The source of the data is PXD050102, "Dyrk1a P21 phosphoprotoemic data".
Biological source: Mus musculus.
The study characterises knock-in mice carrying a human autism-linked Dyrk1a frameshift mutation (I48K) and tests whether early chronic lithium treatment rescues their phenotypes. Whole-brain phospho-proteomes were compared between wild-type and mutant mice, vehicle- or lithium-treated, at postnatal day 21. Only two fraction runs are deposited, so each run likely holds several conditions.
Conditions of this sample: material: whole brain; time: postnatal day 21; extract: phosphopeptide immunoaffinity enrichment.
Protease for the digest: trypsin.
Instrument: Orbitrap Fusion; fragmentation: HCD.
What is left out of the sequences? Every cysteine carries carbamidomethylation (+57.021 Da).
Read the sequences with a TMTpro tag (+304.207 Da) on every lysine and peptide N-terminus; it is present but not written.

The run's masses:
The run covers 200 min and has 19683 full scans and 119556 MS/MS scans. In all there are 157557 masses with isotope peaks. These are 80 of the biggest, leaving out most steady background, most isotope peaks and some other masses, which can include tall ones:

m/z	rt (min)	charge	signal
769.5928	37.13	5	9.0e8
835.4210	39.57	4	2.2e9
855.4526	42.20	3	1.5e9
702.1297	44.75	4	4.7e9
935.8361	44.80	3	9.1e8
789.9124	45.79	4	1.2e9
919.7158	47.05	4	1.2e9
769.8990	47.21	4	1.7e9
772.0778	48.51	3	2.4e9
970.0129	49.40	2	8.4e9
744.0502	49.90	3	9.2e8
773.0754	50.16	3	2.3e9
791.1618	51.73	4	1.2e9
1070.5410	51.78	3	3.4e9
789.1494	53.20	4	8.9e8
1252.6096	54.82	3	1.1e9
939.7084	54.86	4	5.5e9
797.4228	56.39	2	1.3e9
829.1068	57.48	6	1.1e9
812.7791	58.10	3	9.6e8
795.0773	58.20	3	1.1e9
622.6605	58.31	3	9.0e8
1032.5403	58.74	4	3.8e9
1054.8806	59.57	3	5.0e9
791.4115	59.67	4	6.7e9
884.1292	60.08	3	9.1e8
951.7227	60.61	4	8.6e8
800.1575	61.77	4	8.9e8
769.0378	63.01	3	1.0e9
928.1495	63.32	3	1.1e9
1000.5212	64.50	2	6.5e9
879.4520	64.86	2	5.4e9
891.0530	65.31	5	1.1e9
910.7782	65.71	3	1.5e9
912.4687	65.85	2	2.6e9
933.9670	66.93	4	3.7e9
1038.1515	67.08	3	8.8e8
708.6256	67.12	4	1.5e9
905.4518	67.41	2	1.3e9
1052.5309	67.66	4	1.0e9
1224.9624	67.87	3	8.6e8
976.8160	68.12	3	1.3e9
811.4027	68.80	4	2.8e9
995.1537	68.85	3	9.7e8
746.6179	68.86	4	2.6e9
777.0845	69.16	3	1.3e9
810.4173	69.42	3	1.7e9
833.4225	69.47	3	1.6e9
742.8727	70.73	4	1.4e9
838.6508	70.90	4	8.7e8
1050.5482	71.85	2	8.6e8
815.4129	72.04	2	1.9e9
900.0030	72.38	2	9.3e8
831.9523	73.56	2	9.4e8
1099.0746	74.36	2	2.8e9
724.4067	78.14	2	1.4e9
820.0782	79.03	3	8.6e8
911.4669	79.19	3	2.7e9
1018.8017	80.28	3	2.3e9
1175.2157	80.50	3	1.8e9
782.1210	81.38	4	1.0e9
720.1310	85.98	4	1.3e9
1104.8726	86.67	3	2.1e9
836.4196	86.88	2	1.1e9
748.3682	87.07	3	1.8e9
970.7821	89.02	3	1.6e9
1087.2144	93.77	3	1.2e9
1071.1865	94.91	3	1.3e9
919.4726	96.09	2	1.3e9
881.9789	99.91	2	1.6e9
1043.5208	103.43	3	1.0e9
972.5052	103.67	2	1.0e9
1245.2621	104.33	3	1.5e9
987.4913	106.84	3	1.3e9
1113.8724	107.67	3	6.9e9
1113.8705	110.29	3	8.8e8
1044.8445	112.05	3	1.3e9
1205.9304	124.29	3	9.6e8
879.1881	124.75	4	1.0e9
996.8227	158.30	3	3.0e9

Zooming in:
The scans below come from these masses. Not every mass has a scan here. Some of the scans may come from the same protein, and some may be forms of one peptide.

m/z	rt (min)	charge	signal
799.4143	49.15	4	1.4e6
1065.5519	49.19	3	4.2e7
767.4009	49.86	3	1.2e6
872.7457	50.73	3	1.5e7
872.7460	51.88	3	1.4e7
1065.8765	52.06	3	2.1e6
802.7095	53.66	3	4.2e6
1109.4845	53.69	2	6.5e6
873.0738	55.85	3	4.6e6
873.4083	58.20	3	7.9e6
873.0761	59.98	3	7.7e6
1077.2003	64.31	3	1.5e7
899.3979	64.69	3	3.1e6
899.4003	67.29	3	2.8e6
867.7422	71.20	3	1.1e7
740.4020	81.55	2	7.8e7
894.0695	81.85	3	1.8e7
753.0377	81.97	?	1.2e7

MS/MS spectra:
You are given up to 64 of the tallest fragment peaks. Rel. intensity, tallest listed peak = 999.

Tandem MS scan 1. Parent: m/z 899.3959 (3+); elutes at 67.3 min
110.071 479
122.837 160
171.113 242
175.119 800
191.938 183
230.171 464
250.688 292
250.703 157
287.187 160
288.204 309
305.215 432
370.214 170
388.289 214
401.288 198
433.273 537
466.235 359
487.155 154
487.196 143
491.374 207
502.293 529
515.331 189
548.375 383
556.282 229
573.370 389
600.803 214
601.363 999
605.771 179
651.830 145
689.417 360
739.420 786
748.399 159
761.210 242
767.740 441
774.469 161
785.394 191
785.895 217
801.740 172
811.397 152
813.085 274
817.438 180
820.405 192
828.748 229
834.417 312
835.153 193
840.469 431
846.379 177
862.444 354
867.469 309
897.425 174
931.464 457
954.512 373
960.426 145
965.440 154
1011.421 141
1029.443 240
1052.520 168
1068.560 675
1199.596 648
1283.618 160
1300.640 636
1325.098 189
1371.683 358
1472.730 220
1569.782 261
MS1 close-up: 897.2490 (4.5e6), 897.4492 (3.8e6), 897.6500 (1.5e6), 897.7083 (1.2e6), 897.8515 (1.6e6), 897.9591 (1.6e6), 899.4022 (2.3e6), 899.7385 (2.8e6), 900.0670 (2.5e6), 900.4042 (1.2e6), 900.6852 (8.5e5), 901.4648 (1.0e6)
Suggested sequence: QS(ph)VM(ox)NS(ph)PTATMNNTHSNILR, 99%
Labelled peaks: 601.363 (b3-98), 175.119 (y1), 739.420 (y6), 1068.560 (y9), 1199.596 (y10), 1300.640 (y11), 433.273 (b1), 502.293 (b2-98), 110.071 (immonium H), 305.215 (intact tag), 840.469 (y7), 954.512 (y8), 1371.683 (y12), 862.444 (b5-98), 288.204 (y2), 1569.782 (y14), 1029.443 (b6-98), 1472.730 (y13), 785.895 (y14^2+ M+1), 401.288 (y3), 785.394 (y14^2+), 515.331 (y4), 846.379 (b4), 370.214 (y6^2+), 1283.618 (y11-17), 748.399 (b4-98), 960.426 (b5)

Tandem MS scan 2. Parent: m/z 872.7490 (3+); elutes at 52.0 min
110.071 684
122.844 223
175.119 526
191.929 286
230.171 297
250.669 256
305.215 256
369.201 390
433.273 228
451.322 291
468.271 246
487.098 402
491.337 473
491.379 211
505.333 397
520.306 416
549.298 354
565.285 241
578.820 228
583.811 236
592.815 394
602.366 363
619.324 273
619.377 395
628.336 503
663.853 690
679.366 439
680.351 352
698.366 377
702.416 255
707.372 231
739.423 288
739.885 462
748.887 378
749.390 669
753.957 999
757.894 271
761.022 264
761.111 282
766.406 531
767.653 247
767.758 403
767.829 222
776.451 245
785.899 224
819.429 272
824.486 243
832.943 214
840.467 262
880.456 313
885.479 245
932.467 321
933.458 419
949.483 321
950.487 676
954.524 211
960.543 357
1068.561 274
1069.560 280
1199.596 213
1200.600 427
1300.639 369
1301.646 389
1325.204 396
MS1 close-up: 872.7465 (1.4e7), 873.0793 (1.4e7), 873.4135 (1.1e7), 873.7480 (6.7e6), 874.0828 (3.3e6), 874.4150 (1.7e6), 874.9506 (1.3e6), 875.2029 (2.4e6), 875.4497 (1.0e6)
Against scan 1, the neutral mass is about 79.94 Da lighter. Recurring here: scan 1's b1, y1, y6, y7, y8, y9, y10 and y11.
Suggested sequence: QSVM(ox)NS(ph)PTATMNNTHSNILR, 98%
Labelled peaks: 110.071 (immonium H), 749.390 (b4-17), 766.406 (b4), 175.119 (y1), 520.306 (b2), 619.377 (b3), 1301.646 (y11 M+1), 1300.639 (y11), 602.366 (y5), 949.483 (b6-98), 880.456 (b5), 739.423 (y6), 1069.560 (y9 M+1), 1068.561 (y9), 840.467 (y7), 305.215 (intact tag), 702.416 (b4-64), 433.273 (b1), 1199.596 (y10), 954.524 (y8)

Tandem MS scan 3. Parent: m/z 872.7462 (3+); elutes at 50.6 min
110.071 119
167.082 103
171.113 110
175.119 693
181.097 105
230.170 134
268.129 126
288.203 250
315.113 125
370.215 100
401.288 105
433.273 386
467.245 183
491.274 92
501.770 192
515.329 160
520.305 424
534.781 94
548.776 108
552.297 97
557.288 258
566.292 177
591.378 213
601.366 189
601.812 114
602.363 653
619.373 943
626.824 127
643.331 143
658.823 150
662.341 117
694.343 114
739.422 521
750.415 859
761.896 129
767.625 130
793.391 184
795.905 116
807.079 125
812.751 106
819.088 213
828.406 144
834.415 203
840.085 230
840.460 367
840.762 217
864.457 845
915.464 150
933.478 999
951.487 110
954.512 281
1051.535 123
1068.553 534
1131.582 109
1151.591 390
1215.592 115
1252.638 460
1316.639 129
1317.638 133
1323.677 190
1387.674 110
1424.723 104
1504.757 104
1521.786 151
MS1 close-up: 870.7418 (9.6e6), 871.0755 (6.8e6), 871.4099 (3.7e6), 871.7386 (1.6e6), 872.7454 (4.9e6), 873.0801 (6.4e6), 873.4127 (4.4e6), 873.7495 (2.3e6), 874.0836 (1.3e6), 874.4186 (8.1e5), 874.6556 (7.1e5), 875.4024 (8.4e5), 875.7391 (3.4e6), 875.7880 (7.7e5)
Same precursor as scan 2. A modification may sit on another residue here, which would move the fragments between the two sites. Recurring here: that scan's b1, b2, b3, y1, y5, y6, y8 and y9.
Suggested sequence: QSVMNS(ph)PTATM(ox)NNTHSNILR, 98%
Labelled peaks: 933.478 (b6-98), 619.373 (b3), 750.415 (b4), 864.457 (b5), 175.119 (y1), 602.363 (y5), 1068.553 (y9), 739.422 (y6), 1252.638 (y11-64), 520.305 (b2), 1151.591 (y10-64), 433.273 (b1), 954.512 (y8), 288.203 (y2), 840.085 (parent-98^3+), 591.378 (a3), 1323.677 (y12-64), 601.366 (b3-18), 793.391 (y14^2+), 515.329 (y4), 1521.786 (y14-64), 658.823 (y11^2+), 1317.638 (y11 M+1), 1316.639 (y11), 626.824 (y11-64^2+), 1051.535 (y9-17), 110.071 (immonium H), 662.341 (y12-64^2+), 1215.592 (y10), 694.343 (y12^2+), 1387.674 (y12), 1131.582 (b8-98), 401.288 (y3), 1424.723 (y13-64), 370.215 (y6^2+), 534.781 (y9^2+)

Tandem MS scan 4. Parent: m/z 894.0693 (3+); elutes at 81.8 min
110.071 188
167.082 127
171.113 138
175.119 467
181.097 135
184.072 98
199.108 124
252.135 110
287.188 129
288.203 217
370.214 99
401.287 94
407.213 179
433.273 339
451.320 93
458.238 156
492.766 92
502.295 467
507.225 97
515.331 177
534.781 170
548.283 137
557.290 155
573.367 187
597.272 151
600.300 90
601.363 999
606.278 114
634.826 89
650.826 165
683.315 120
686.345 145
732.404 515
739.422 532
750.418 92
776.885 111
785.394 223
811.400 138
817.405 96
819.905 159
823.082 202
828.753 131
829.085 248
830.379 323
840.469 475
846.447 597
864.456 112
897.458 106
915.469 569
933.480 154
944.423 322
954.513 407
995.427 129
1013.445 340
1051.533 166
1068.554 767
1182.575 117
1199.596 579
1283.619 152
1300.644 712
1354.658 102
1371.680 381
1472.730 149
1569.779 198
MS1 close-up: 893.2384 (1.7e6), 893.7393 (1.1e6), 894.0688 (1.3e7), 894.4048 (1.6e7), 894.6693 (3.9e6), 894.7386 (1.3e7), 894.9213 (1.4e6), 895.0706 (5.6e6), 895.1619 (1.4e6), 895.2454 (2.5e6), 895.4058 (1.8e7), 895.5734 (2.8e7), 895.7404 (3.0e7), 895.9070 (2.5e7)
Against scan 1, this peptide measures about 15.98 Da lighter. The peaks in common include scan 1's y8, y9, y10, y11, y12, y13, y14 and y14^2+.
Suggested sequence: QS(ph)VMNS(ph)PTATMNNTHSNILR, 99%
Labelled peaks: 601.363 (b3-98), 1068.554 (y9), 1300.644 (y11), 846.447 (b5-98), 1199.596 (y10), 739.422 (y6), 732.404 (b4-98), 840.469 (y7), 502.295 (b2-98), 175.119 (y1), 954.513 (y8), 1371.680 (y12), 1013.445 (b6-98), 433.273 (b1), 830.379 (b4), 944.423 (b5), 785.394 (y14^2+), 288.203 (y2), 1569.779 (y14), 110.071 (immonium H), 515.331 (y4), 534.781 (y9^2+), 1051.533 (y9-17), 650.826 (y11^2+), 819.905 (y15-98^2+), 1283.619 (y11-17), 1472.730 (y13), 686.345 (y12^2+), 171.113 (internal PT-28), 181.097 (internal PT-18), 199.108 (internal PT), 1182.575 (y10-17), 776.885 (y14-17^2+), 1354.658 (y12-17), 370.214 (y6^2+), 401.287 (y3), 600.300 (y10^2+)

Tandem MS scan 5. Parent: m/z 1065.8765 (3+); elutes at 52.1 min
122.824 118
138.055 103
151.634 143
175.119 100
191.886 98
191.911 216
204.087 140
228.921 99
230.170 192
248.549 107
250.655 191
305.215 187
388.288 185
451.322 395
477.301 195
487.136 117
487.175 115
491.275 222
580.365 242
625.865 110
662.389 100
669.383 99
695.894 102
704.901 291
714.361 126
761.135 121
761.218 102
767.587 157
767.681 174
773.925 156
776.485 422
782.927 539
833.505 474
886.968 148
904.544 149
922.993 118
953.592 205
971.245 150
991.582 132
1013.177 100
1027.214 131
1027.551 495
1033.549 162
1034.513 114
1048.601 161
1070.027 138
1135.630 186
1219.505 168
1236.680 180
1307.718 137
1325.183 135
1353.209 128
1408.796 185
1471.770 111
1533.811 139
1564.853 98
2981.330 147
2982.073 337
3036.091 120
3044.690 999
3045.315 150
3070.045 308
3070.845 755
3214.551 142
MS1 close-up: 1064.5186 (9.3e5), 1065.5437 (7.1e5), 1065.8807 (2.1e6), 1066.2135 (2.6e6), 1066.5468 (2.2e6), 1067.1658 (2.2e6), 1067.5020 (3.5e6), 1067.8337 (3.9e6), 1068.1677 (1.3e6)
Suggested sequence: SEKPAQ(deam)S(ph)ASSPEATSGSAGPVEK, 90%
Labelled peaks: 782.927 (b10-98^2+), 833.505 (y5), 776.485 (y4), 451.322 (y1), 580.365 (y2), 953.592 (b3), 477.301 (b3^2+), 305.215 (intact tag), 1135.630 (y9), 1236.680 (y10), 1048.601 (y8), 904.544 (y6), 1533.811 (y13), 1307.718 (y11), 991.582 (y7), 625.865 (b6^2+), 695.894 (b8-98^2+), 1564.853 (b10-98)

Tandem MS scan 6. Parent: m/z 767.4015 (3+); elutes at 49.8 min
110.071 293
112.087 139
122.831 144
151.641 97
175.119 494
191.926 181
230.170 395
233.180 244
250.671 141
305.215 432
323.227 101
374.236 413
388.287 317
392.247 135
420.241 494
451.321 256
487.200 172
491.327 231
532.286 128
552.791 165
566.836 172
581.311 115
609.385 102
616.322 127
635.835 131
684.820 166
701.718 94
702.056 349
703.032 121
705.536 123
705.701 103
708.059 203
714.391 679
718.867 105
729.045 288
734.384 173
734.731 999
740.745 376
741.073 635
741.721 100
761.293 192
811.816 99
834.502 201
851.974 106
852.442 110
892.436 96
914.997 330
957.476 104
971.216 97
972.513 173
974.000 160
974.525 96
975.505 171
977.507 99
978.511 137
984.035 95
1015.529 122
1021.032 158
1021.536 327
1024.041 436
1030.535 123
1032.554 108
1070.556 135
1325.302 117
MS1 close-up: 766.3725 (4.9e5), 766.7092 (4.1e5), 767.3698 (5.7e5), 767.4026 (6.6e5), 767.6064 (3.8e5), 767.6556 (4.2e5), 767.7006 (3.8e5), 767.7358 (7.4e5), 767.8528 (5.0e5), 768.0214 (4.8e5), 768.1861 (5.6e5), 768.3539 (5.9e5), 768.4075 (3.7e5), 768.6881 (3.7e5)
Suggested sequence: S(ph)PNKDIQDSPQNLR, 90%
Labelled peaks: 714.391 (y6), 175.119 (y1), 305.215 (intact tag), 914.997 (y13^2+), 566.836 (b5-98^2+), 112.087 (immonium R-17), 1070.556 (y9), 957.476 (y8)

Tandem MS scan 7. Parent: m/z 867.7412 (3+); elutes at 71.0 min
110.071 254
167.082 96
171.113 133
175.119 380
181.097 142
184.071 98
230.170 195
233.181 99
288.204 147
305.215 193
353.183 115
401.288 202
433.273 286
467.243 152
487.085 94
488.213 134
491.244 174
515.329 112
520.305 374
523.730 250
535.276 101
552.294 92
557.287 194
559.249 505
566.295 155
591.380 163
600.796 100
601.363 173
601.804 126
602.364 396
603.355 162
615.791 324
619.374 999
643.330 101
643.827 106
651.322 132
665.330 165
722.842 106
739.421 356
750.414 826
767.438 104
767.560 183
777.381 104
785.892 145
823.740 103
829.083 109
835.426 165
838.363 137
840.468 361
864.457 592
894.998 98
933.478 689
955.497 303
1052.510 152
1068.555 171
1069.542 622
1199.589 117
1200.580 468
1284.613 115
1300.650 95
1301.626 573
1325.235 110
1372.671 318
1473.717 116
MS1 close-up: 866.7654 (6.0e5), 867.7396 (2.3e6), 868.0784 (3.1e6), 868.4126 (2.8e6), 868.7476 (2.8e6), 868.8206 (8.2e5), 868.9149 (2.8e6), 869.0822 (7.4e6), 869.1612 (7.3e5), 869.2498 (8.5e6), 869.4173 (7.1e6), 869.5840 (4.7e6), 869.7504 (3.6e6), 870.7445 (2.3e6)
Compared with scan 4, this peptide measures about 78.98 Da lighter. Recurring here: that scan's b1, y1, y2, y3, y4, y6 and y7.
Suggested sequence: QSVMNS(ph)PTATMNN(deam)THSNILR, 90%
Labelled peaks: 619.374 (b3), 750.414 (b4), 933.478 (b6-98), 1069.542 (y9), 864.457 (b5), 1301.626 (y11), 1200.580 (y10), 602.364 (y5), 175.119 (y1), 520.305 (b2), 840.468 (y7), 739.421 (y6), 1372.671 (y12), 955.497 (y8), 433.273 (b1), 110.071 (immonium H), 401.288 (y3), 305.215 (intact tag), 601.363 (b3-18), 591.380 (a3), 1052.510 (y9-17), 288.204 (y2), 785.892 (y14^2+), 651.322 (y11^2+), 1473.717 (y13), 1284.613 (y11-17), 515.329 (y4), 777.381 (y14-17^2+), 535.276 (y9^2+), 600.796 (y10^2+)

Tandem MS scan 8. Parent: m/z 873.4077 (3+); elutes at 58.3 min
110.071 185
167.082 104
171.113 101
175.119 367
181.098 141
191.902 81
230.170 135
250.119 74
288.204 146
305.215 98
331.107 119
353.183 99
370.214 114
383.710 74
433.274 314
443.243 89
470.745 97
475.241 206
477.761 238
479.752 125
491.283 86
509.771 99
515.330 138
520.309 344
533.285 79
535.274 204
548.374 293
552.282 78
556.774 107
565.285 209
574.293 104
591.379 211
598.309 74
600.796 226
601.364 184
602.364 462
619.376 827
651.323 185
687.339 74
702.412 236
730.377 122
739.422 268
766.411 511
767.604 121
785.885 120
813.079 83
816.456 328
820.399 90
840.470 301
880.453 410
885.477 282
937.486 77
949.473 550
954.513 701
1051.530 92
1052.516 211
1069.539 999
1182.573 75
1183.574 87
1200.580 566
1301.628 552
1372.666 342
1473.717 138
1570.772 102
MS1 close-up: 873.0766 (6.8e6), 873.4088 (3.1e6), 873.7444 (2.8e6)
Suggested sequence: QSVM(ox)NSPT(ph)ATMN(deam)NTHSNILR selected as M+1, 90%
Labelled peaks: 1069.539 (y9), 619.376 (b3), 954.513 (y8), 1200.580 (y10), 1301.628 (y11), 949.473 (b6-18), 766.411 (b4), 602.364 (y5), 880.453 (b5), 175.119 (y1), 520.309 (b2), 1372.666 (y12), 816.456 (b5-64), 433.274 (b1), 840.470 (y7), 739.422 (y6), 477.761 (y8^2+), 702.412 (b4-64), 600.796 (y10^2+), 1052.516 (y9-17), 591.379 (a3), 535.274 (y9^2+), 110.071 (immonium H), 651.323 (y11^2+), 601.364 (b3-18), 288.204 (y2), 515.330 (y4), 370.214 (y6^2+), 305.215 (intact tag), 1051.530 (y9-18), 820.399 (y15-98^2+), 1183.574 (y10-18 M+1), 937.486 (y8-17), 1182.573 (y10-18)

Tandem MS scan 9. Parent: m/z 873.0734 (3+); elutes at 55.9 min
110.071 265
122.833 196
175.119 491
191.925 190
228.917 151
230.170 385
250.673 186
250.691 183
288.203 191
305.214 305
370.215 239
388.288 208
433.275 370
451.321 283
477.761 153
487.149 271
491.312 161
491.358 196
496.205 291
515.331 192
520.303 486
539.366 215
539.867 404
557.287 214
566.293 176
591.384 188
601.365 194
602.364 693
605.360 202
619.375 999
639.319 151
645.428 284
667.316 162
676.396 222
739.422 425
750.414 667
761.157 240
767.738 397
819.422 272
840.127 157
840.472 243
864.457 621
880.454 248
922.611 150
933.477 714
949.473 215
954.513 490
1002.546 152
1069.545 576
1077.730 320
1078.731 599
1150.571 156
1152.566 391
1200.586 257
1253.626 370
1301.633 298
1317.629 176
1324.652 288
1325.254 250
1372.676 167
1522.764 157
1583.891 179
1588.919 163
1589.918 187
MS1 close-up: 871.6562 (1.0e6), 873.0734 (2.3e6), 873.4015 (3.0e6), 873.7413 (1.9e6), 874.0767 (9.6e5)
Suggested sequence: QSVMNS(ph)PTATM(ox)NNTHSNILR selected as M+1, 65%; or QSVMNSPTAT(ph)M(ox)N(deam)NTHSNILR, 30%
Labelled peaks for the first candidate: 619.375 (b3), 933.477 (b6-98), 602.364 (y5), 750.414 (b4), 864.457 (b5), 175.119 (y1), 954.513 (y8), 520.303 (b2), 739.422 (y6), 433.275 (b1), 305.214 (intact tag), 110.071 (immonium H), 840.472 (y7), 370.215 (y6^2+), 601.365 (b3-18), 515.331 (y4), 288.203 (y2), 591.384 (a3), 477.761 (y8^2+)

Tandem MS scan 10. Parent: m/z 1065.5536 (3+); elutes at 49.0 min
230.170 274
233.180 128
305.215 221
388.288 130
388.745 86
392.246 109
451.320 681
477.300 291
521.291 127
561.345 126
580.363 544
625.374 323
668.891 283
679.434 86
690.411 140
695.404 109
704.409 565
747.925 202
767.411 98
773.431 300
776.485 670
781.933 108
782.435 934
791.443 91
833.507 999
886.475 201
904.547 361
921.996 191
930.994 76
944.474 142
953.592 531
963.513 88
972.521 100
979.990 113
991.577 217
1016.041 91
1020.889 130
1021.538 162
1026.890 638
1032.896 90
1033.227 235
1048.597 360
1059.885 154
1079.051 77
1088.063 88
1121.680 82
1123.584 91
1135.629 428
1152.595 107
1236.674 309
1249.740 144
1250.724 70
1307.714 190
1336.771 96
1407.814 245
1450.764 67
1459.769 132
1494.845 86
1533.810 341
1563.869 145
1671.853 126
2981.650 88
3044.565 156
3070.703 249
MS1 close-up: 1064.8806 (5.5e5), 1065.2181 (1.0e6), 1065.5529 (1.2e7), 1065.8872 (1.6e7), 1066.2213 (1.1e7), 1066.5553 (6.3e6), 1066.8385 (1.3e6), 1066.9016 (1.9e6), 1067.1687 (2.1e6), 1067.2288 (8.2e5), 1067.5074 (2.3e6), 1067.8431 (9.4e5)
Against scan 5, the neutral mass is about 0.97 Da lighter. Shared peaks include that scan's y5, y6, y7, y8, y9, y10, y11 and y13. Moved by the same mass, divided by the ion's charge: scan 5's b6^2+ to 625.374.
Suggested sequence: SEKPAQSASS(ph)PEATSGSAGPVEK, 99%
Labelled peaks: 833.507 (y5), 782.435 (b10-98^2+), 451.320 (y1), 776.485 (y4), 704.409 (b8^2+), 580.363 (y2), 953.592 (b3), 1135.629 (y9), 904.547 (y6), 1048.597 (y8), 1533.810 (y13), 625.374 (b6^2+), 1236.674 (y10), 477.300 (b3^2+), 668.891 (b7^2+), 1407.814 (b8), 1033.227 (parent-98^3+ M+1), 305.215 (intact tag), 991.577 (y7), 747.925 (b9^2+), 1307.714 (y11), 1059.885 (parent-17^3+), 1563.869 (b10-98), 1249.740 (b6), 944.474 (b12^2+), 521.291 (b2), 561.345 (b5^2+), 979.990 (b13^2+), 392.246 (b1), 695.404 (b8-18^2+), 767.411 (y13^2+), 1336.771 (b7), 1032.896 (parent-98^3+), 388.745 (y4^2+), 679.434 (y3), 1494.845 (b9), 1121.680 (b5), 930.994 (b13-98^2+)

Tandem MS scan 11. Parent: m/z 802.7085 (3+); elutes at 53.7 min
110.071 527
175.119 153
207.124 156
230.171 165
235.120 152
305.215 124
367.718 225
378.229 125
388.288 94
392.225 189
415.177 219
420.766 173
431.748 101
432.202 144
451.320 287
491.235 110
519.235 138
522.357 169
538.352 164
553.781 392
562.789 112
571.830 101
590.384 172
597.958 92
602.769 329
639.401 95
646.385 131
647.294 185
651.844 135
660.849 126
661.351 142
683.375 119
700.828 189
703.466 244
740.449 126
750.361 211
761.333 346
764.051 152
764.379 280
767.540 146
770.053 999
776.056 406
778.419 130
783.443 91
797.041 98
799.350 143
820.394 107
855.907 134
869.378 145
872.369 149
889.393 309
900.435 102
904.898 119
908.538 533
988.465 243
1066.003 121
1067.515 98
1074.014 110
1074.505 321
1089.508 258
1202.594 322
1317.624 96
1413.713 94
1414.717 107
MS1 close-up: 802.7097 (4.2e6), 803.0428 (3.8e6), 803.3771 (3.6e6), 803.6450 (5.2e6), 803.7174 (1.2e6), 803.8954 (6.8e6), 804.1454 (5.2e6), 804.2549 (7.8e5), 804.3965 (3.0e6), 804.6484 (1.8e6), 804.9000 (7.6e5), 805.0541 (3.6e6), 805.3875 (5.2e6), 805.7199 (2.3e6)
Suggested sequence: FRGS(ph)QEDLTVQNGASPCR, 99%
Labelled peaks: 770.053 (parent-98^3+), 553.781 (b7-98^2+), 761.333 (y7), 602.769 (b7^2+), 1202.594 (y11), 889.393 (y8), 1089.508 (b6), 988.465 (y9), 367.718 (b4-98^2+), 415.177 (y3-17), 750.361 (b10-18^2+), 700.828 (b9-18^2+), 647.294 (y6), 175.119 (y1), 872.369 (y8-17), 432.202 (y3), 661.351 (b9-98^2+ M+1), 519.235 (y4), 660.849 (b9-98^2+), 305.215 (intact tag), 431.748 (b5-98^2+), 1067.515 (b17-98^2+), 797.041 (parent-17^3+), 1317.624 (b8)

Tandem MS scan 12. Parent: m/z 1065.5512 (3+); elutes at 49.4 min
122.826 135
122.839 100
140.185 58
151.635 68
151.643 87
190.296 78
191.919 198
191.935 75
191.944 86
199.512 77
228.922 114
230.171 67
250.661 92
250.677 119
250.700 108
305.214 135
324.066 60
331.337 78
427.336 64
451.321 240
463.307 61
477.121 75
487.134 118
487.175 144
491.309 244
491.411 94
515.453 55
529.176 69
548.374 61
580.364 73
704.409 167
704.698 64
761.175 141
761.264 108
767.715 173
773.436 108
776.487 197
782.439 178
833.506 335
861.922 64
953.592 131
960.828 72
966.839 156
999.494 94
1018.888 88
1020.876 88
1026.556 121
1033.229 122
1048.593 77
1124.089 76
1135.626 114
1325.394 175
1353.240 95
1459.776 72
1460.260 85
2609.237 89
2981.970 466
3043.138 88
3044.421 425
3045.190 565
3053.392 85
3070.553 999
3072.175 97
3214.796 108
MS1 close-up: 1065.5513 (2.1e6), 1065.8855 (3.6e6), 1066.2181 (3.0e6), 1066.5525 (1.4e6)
The same precursor as scan 10 and at about the same time. Recurring here: scan 10's b3, b8^2+, y1, y2, y4, y5, y8 and y9.
Suggested sequence: SEKPAQSASS(ph)PEATSGSAGPVEK, 75%; or SEKPAQSAS(ph)SPEATSGSAGPVEK, 15%
The fragments leave the site open.
Labelled peaks for the first candidate: 833.506 (y5), 451.321 (y1), 776.487 (y4), 782.439 (b10-98^2+), 704.409 (b8^2+), 305.214 (intact tag), 953.592 (b3), 1135.626 (y9), 1048.593 (y8), 580.364 (y2)

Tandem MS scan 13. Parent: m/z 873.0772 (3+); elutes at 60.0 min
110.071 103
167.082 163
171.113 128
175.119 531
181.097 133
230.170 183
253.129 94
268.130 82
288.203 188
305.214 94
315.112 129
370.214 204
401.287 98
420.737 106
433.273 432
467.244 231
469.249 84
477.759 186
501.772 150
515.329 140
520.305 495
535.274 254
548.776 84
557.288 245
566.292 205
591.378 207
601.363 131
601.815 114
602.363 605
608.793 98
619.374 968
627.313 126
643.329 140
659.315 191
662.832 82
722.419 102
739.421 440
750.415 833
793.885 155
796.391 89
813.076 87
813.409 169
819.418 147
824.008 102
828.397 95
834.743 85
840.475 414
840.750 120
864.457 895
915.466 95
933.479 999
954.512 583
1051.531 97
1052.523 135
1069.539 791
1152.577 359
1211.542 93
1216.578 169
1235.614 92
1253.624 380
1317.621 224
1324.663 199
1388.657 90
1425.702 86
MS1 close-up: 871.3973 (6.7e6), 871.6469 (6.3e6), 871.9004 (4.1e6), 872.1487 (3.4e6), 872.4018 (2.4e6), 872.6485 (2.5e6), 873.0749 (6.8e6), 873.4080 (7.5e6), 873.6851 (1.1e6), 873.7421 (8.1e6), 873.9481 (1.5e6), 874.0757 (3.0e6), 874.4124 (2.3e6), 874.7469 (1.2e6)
Against scan 2, this peptide measures about 0.98 Da heavier. Recurring here: that scan's b1, b2, b3, y1, y5, y6, y7 and y8. Shifted by that mass: that scan's y9 to 1069.539.
Suggested sequence: QSVMNSPT(ph)ATM(ox)N(deam)NTHSNILR, 90%
Labelled peaks: 933.479 (b6-18), 619.374 (b3), 864.457 (b5), 750.415 (b4), 1069.539 (y9), 602.363 (y5), 954.512 (y8), 175.119 (y1), 520.305 (b2), 739.421 (y6), 433.273 (b1), 840.475 (y7), 1253.624 (y11-64), 1152.577 (y10-64), 535.274 (y9^2+), 1317.621 (y11), 591.378 (a3), 370.214 (y6^2+), 1324.663 (y12-64), 659.315 (y11^2+), 288.203 (y2), 477.759 (y8^2+), 1216.578 (y10), 515.329 (y4), 601.363 (b3-18), 627.313 (y11-64^2+), 420.737 (y7^2+), 110.071 (immonium H), 722.419 (a4), 401.287 (y3), 608.793 (y10^2+), 1051.531 (y9-18), 828.397 (y15-98^2+), 305.214 (intact tag), 1211.542 (b8-18), 1388.657 (y12), 469.249 (y8-17^2+)

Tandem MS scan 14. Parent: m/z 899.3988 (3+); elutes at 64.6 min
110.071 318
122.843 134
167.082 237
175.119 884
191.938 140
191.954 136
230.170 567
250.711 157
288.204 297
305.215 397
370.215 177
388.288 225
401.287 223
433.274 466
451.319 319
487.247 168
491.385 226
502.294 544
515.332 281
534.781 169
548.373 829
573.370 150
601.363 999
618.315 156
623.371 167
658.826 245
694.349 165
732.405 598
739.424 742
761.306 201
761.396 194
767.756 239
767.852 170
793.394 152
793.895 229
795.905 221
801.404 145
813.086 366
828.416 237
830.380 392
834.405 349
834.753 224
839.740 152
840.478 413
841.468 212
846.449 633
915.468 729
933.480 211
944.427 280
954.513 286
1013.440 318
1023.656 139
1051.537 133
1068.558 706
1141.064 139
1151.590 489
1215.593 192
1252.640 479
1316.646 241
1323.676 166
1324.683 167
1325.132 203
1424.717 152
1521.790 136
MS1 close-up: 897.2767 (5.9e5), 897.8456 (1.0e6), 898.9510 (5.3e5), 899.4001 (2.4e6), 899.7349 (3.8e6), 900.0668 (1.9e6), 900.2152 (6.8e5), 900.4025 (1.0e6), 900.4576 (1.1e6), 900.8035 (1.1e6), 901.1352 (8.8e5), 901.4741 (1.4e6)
The same precursor as scan 1, but 3 min earlier. A modification may sit on another residue here, which would move the fragments between the two sites. Shared peaks include scan 1's y2, y3, y4, y6, y6^2+, y7, y8 and y9.
Suggested sequence: QS(ph)VMNS(ph)PTATM(ox)NNTHSNILR, 95%; or QS(ph)VMNSPT(ph)ATM(ox)NNTHSNILR, 5%
The fragments leave the site open.
Labelled peaks for the first candidate: 601.363 (b3-98), 175.119 (y1), 739.424 (y6), 1068.558 (y9), 846.449 (b5-98), 732.405 (b4-98), 502.294 (b2-98), 1151.590 (y10-64), 1252.640 (y11-64), 433.274 (b1), 840.478 (y7), 305.215 (intact tag), 830.380 (b4), 1013.440 (b6-98), 110.071 (immonium H), 288.204 (y2), 954.513 (y8), 515.332 (y4), 944.427 (b5), 658.826 (y11^2+), 1316.646 (y11), 793.895 (y14^2+ M+1), 401.287 (y3), 761.396 (y14-64^2+), 1215.593 (y10), 370.215 (y6^2+), 534.781 (y9^2+), 1324.683 (y12-64 M+1), 1323.676 (y12-64), 694.349 (y12^2+), 793.394 (y14^2+), 1521.790 (y14-64), 1051.537 (y9-17)

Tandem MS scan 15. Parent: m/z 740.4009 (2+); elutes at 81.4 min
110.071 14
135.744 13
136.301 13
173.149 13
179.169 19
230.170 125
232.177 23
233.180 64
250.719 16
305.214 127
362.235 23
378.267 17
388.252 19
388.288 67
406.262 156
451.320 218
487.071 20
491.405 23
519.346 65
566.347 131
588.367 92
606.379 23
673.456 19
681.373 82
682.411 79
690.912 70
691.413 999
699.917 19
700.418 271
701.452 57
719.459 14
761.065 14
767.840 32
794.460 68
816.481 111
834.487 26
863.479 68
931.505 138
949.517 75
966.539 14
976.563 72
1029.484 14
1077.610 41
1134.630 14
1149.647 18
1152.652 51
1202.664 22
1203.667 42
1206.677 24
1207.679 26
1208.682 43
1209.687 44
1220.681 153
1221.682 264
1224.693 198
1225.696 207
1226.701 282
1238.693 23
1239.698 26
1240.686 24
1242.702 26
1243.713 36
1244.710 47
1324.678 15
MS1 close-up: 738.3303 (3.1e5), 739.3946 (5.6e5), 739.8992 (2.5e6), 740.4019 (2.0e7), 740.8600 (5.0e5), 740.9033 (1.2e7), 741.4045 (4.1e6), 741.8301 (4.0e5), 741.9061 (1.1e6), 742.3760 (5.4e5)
Suggested sequence: TLS(ph)LDDK, 99%
Labelled peaks: 691.413 (parent-98^2+), 451.320 (y1), 406.262 (b1), 931.505 (b6-98), 566.347 (y2), 305.214 (intact tag), 816.481 (b5-98), 588.367 (b3-98), 681.373 (y3), 976.563 (y6-98), 794.460 (y4), 863.479 (y5-98), 519.346 (b2), 701.452 (b4-98), 378.267 (a1), 1029.484 (b6)

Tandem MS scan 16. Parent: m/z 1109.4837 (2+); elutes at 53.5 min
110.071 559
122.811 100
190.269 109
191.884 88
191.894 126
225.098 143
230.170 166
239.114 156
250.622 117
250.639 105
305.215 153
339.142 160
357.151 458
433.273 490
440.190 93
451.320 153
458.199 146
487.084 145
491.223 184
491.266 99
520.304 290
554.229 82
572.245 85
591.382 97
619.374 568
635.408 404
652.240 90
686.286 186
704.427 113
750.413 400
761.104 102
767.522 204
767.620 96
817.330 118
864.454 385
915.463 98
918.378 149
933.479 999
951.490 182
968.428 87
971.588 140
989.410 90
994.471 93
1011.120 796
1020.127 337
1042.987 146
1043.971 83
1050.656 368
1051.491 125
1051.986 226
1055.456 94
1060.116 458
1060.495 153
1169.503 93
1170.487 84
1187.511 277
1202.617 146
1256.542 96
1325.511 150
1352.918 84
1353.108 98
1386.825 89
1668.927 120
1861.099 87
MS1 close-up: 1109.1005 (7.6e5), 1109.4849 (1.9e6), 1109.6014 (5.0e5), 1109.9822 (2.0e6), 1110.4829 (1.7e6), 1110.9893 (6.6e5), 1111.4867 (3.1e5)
Relative to scan 7, the neutral mass is about 383.25 Da lighter. The peaks in common include scan 7's b1, b2, b3, b4 and b5. Moved by the same mass: scan 7's y8 to 572.245 (y5 here), y9 to 686.286 (y6 here), y10 to 817.330 (y7 here), y11 to 918.378 (y8 here), y12 to 989.410 (y9 here).
Suggested sequence: QSVMNS(ph)PTATMNNTHSN, 98%
Labelled peaks: 933.479 (b6-98), 619.374 (b3), 110.071 (immonium H), 433.273 (b1), 357.151 (y3), 750.413 (b4), 864.454 (b5), 520.304 (b2), 1187.511 (y11), 686.286 (y6), 339.142 (y3-18), 239.114 (internal TH), 1060.495 (parent-98^2+), 305.215 (intact tag), 918.378 (y8), 1202.617 (b9-98), 458.199 (y4), 225.098 (internal HS), 817.330 (y7), 591.382 (a3), 1256.542 (y12-98), 994.471 (b16-98^2+), 440.190 (y4-18), 1169.503 (y11-18), 989.410 (y9), 572.245 (y5), 1170.487 (y11-17), 554.229 (y5-18)

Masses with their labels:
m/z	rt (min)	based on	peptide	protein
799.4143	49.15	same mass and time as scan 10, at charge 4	SEKPAQSASS(ph)PEATSGSAGPVEK	Nsd3
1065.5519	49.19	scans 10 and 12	SEKPAQSASS(ph)PEATSGSAGPVEK	Nsd3
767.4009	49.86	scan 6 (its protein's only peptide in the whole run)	S(ph)PNKDIQDSPQNLR	Arid5a (rests on one peptide)
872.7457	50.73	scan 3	QSVMNS(ph)PTATM(ox)NNTHSNILR	Grin2b
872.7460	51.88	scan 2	QSVM(ox)NS(ph)PTATMNNTHSNILR	Grin2b
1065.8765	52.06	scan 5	SEKPAQ(deam)S(ph)ASSPEATSGSAGPVEK	Nsd3
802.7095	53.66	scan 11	FRGS(ph)QEDLTVQNGASPCR	Inpp5e
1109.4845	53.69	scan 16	QSVMNS(ph)PTATMNNTHSN	Grin2b
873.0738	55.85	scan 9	QSVMNS(ph)PTATM(ox)NNTHSNILR selected as M+1 (modification uncertain)	Grin2b
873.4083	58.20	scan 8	QSVM(ox)NSPT(ph)ATMN(deam)NTHSNILR selected as M+1	Grin2b
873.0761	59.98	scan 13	QSVMNSPT(ph)ATM(ox)N(deam)NTHSNILR	Grin2b
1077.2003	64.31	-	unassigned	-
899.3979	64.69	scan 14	QS(ph)VMNS(ph)PTATM(ox)NNTHSNILR (site uncertain)	Grin2b
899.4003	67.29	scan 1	QS(ph)VM(ox)NS(ph)PTATMNNTHSNILR	Grin2b
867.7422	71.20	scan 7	QSVMNS(ph)PTATMNN(deam)THSNILR	Grin2b
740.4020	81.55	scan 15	TLS(ph)LDDK	Inpp5e
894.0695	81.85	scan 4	QS(ph)VMNS(ph)PTATMNNTHSNILR	Grin2b
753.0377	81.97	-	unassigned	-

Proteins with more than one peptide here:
- Scans 1, 2, 3, 4, 7, 8, 9, 13, 14 and 16: 2 peptides of Glutamate receptor ionotropic, NMDA 2B (Grin2b, Q01097). These scans cover residues 881-900 of its 1482 residues.
- Scans 11 and 15: 2 peptides of Phosphatidylinositol polyphosphate 5-phosphatase type IV (Inpp5e, Q9JII1). These scans cover residues 87-93 and 100-117 of its 647 residues.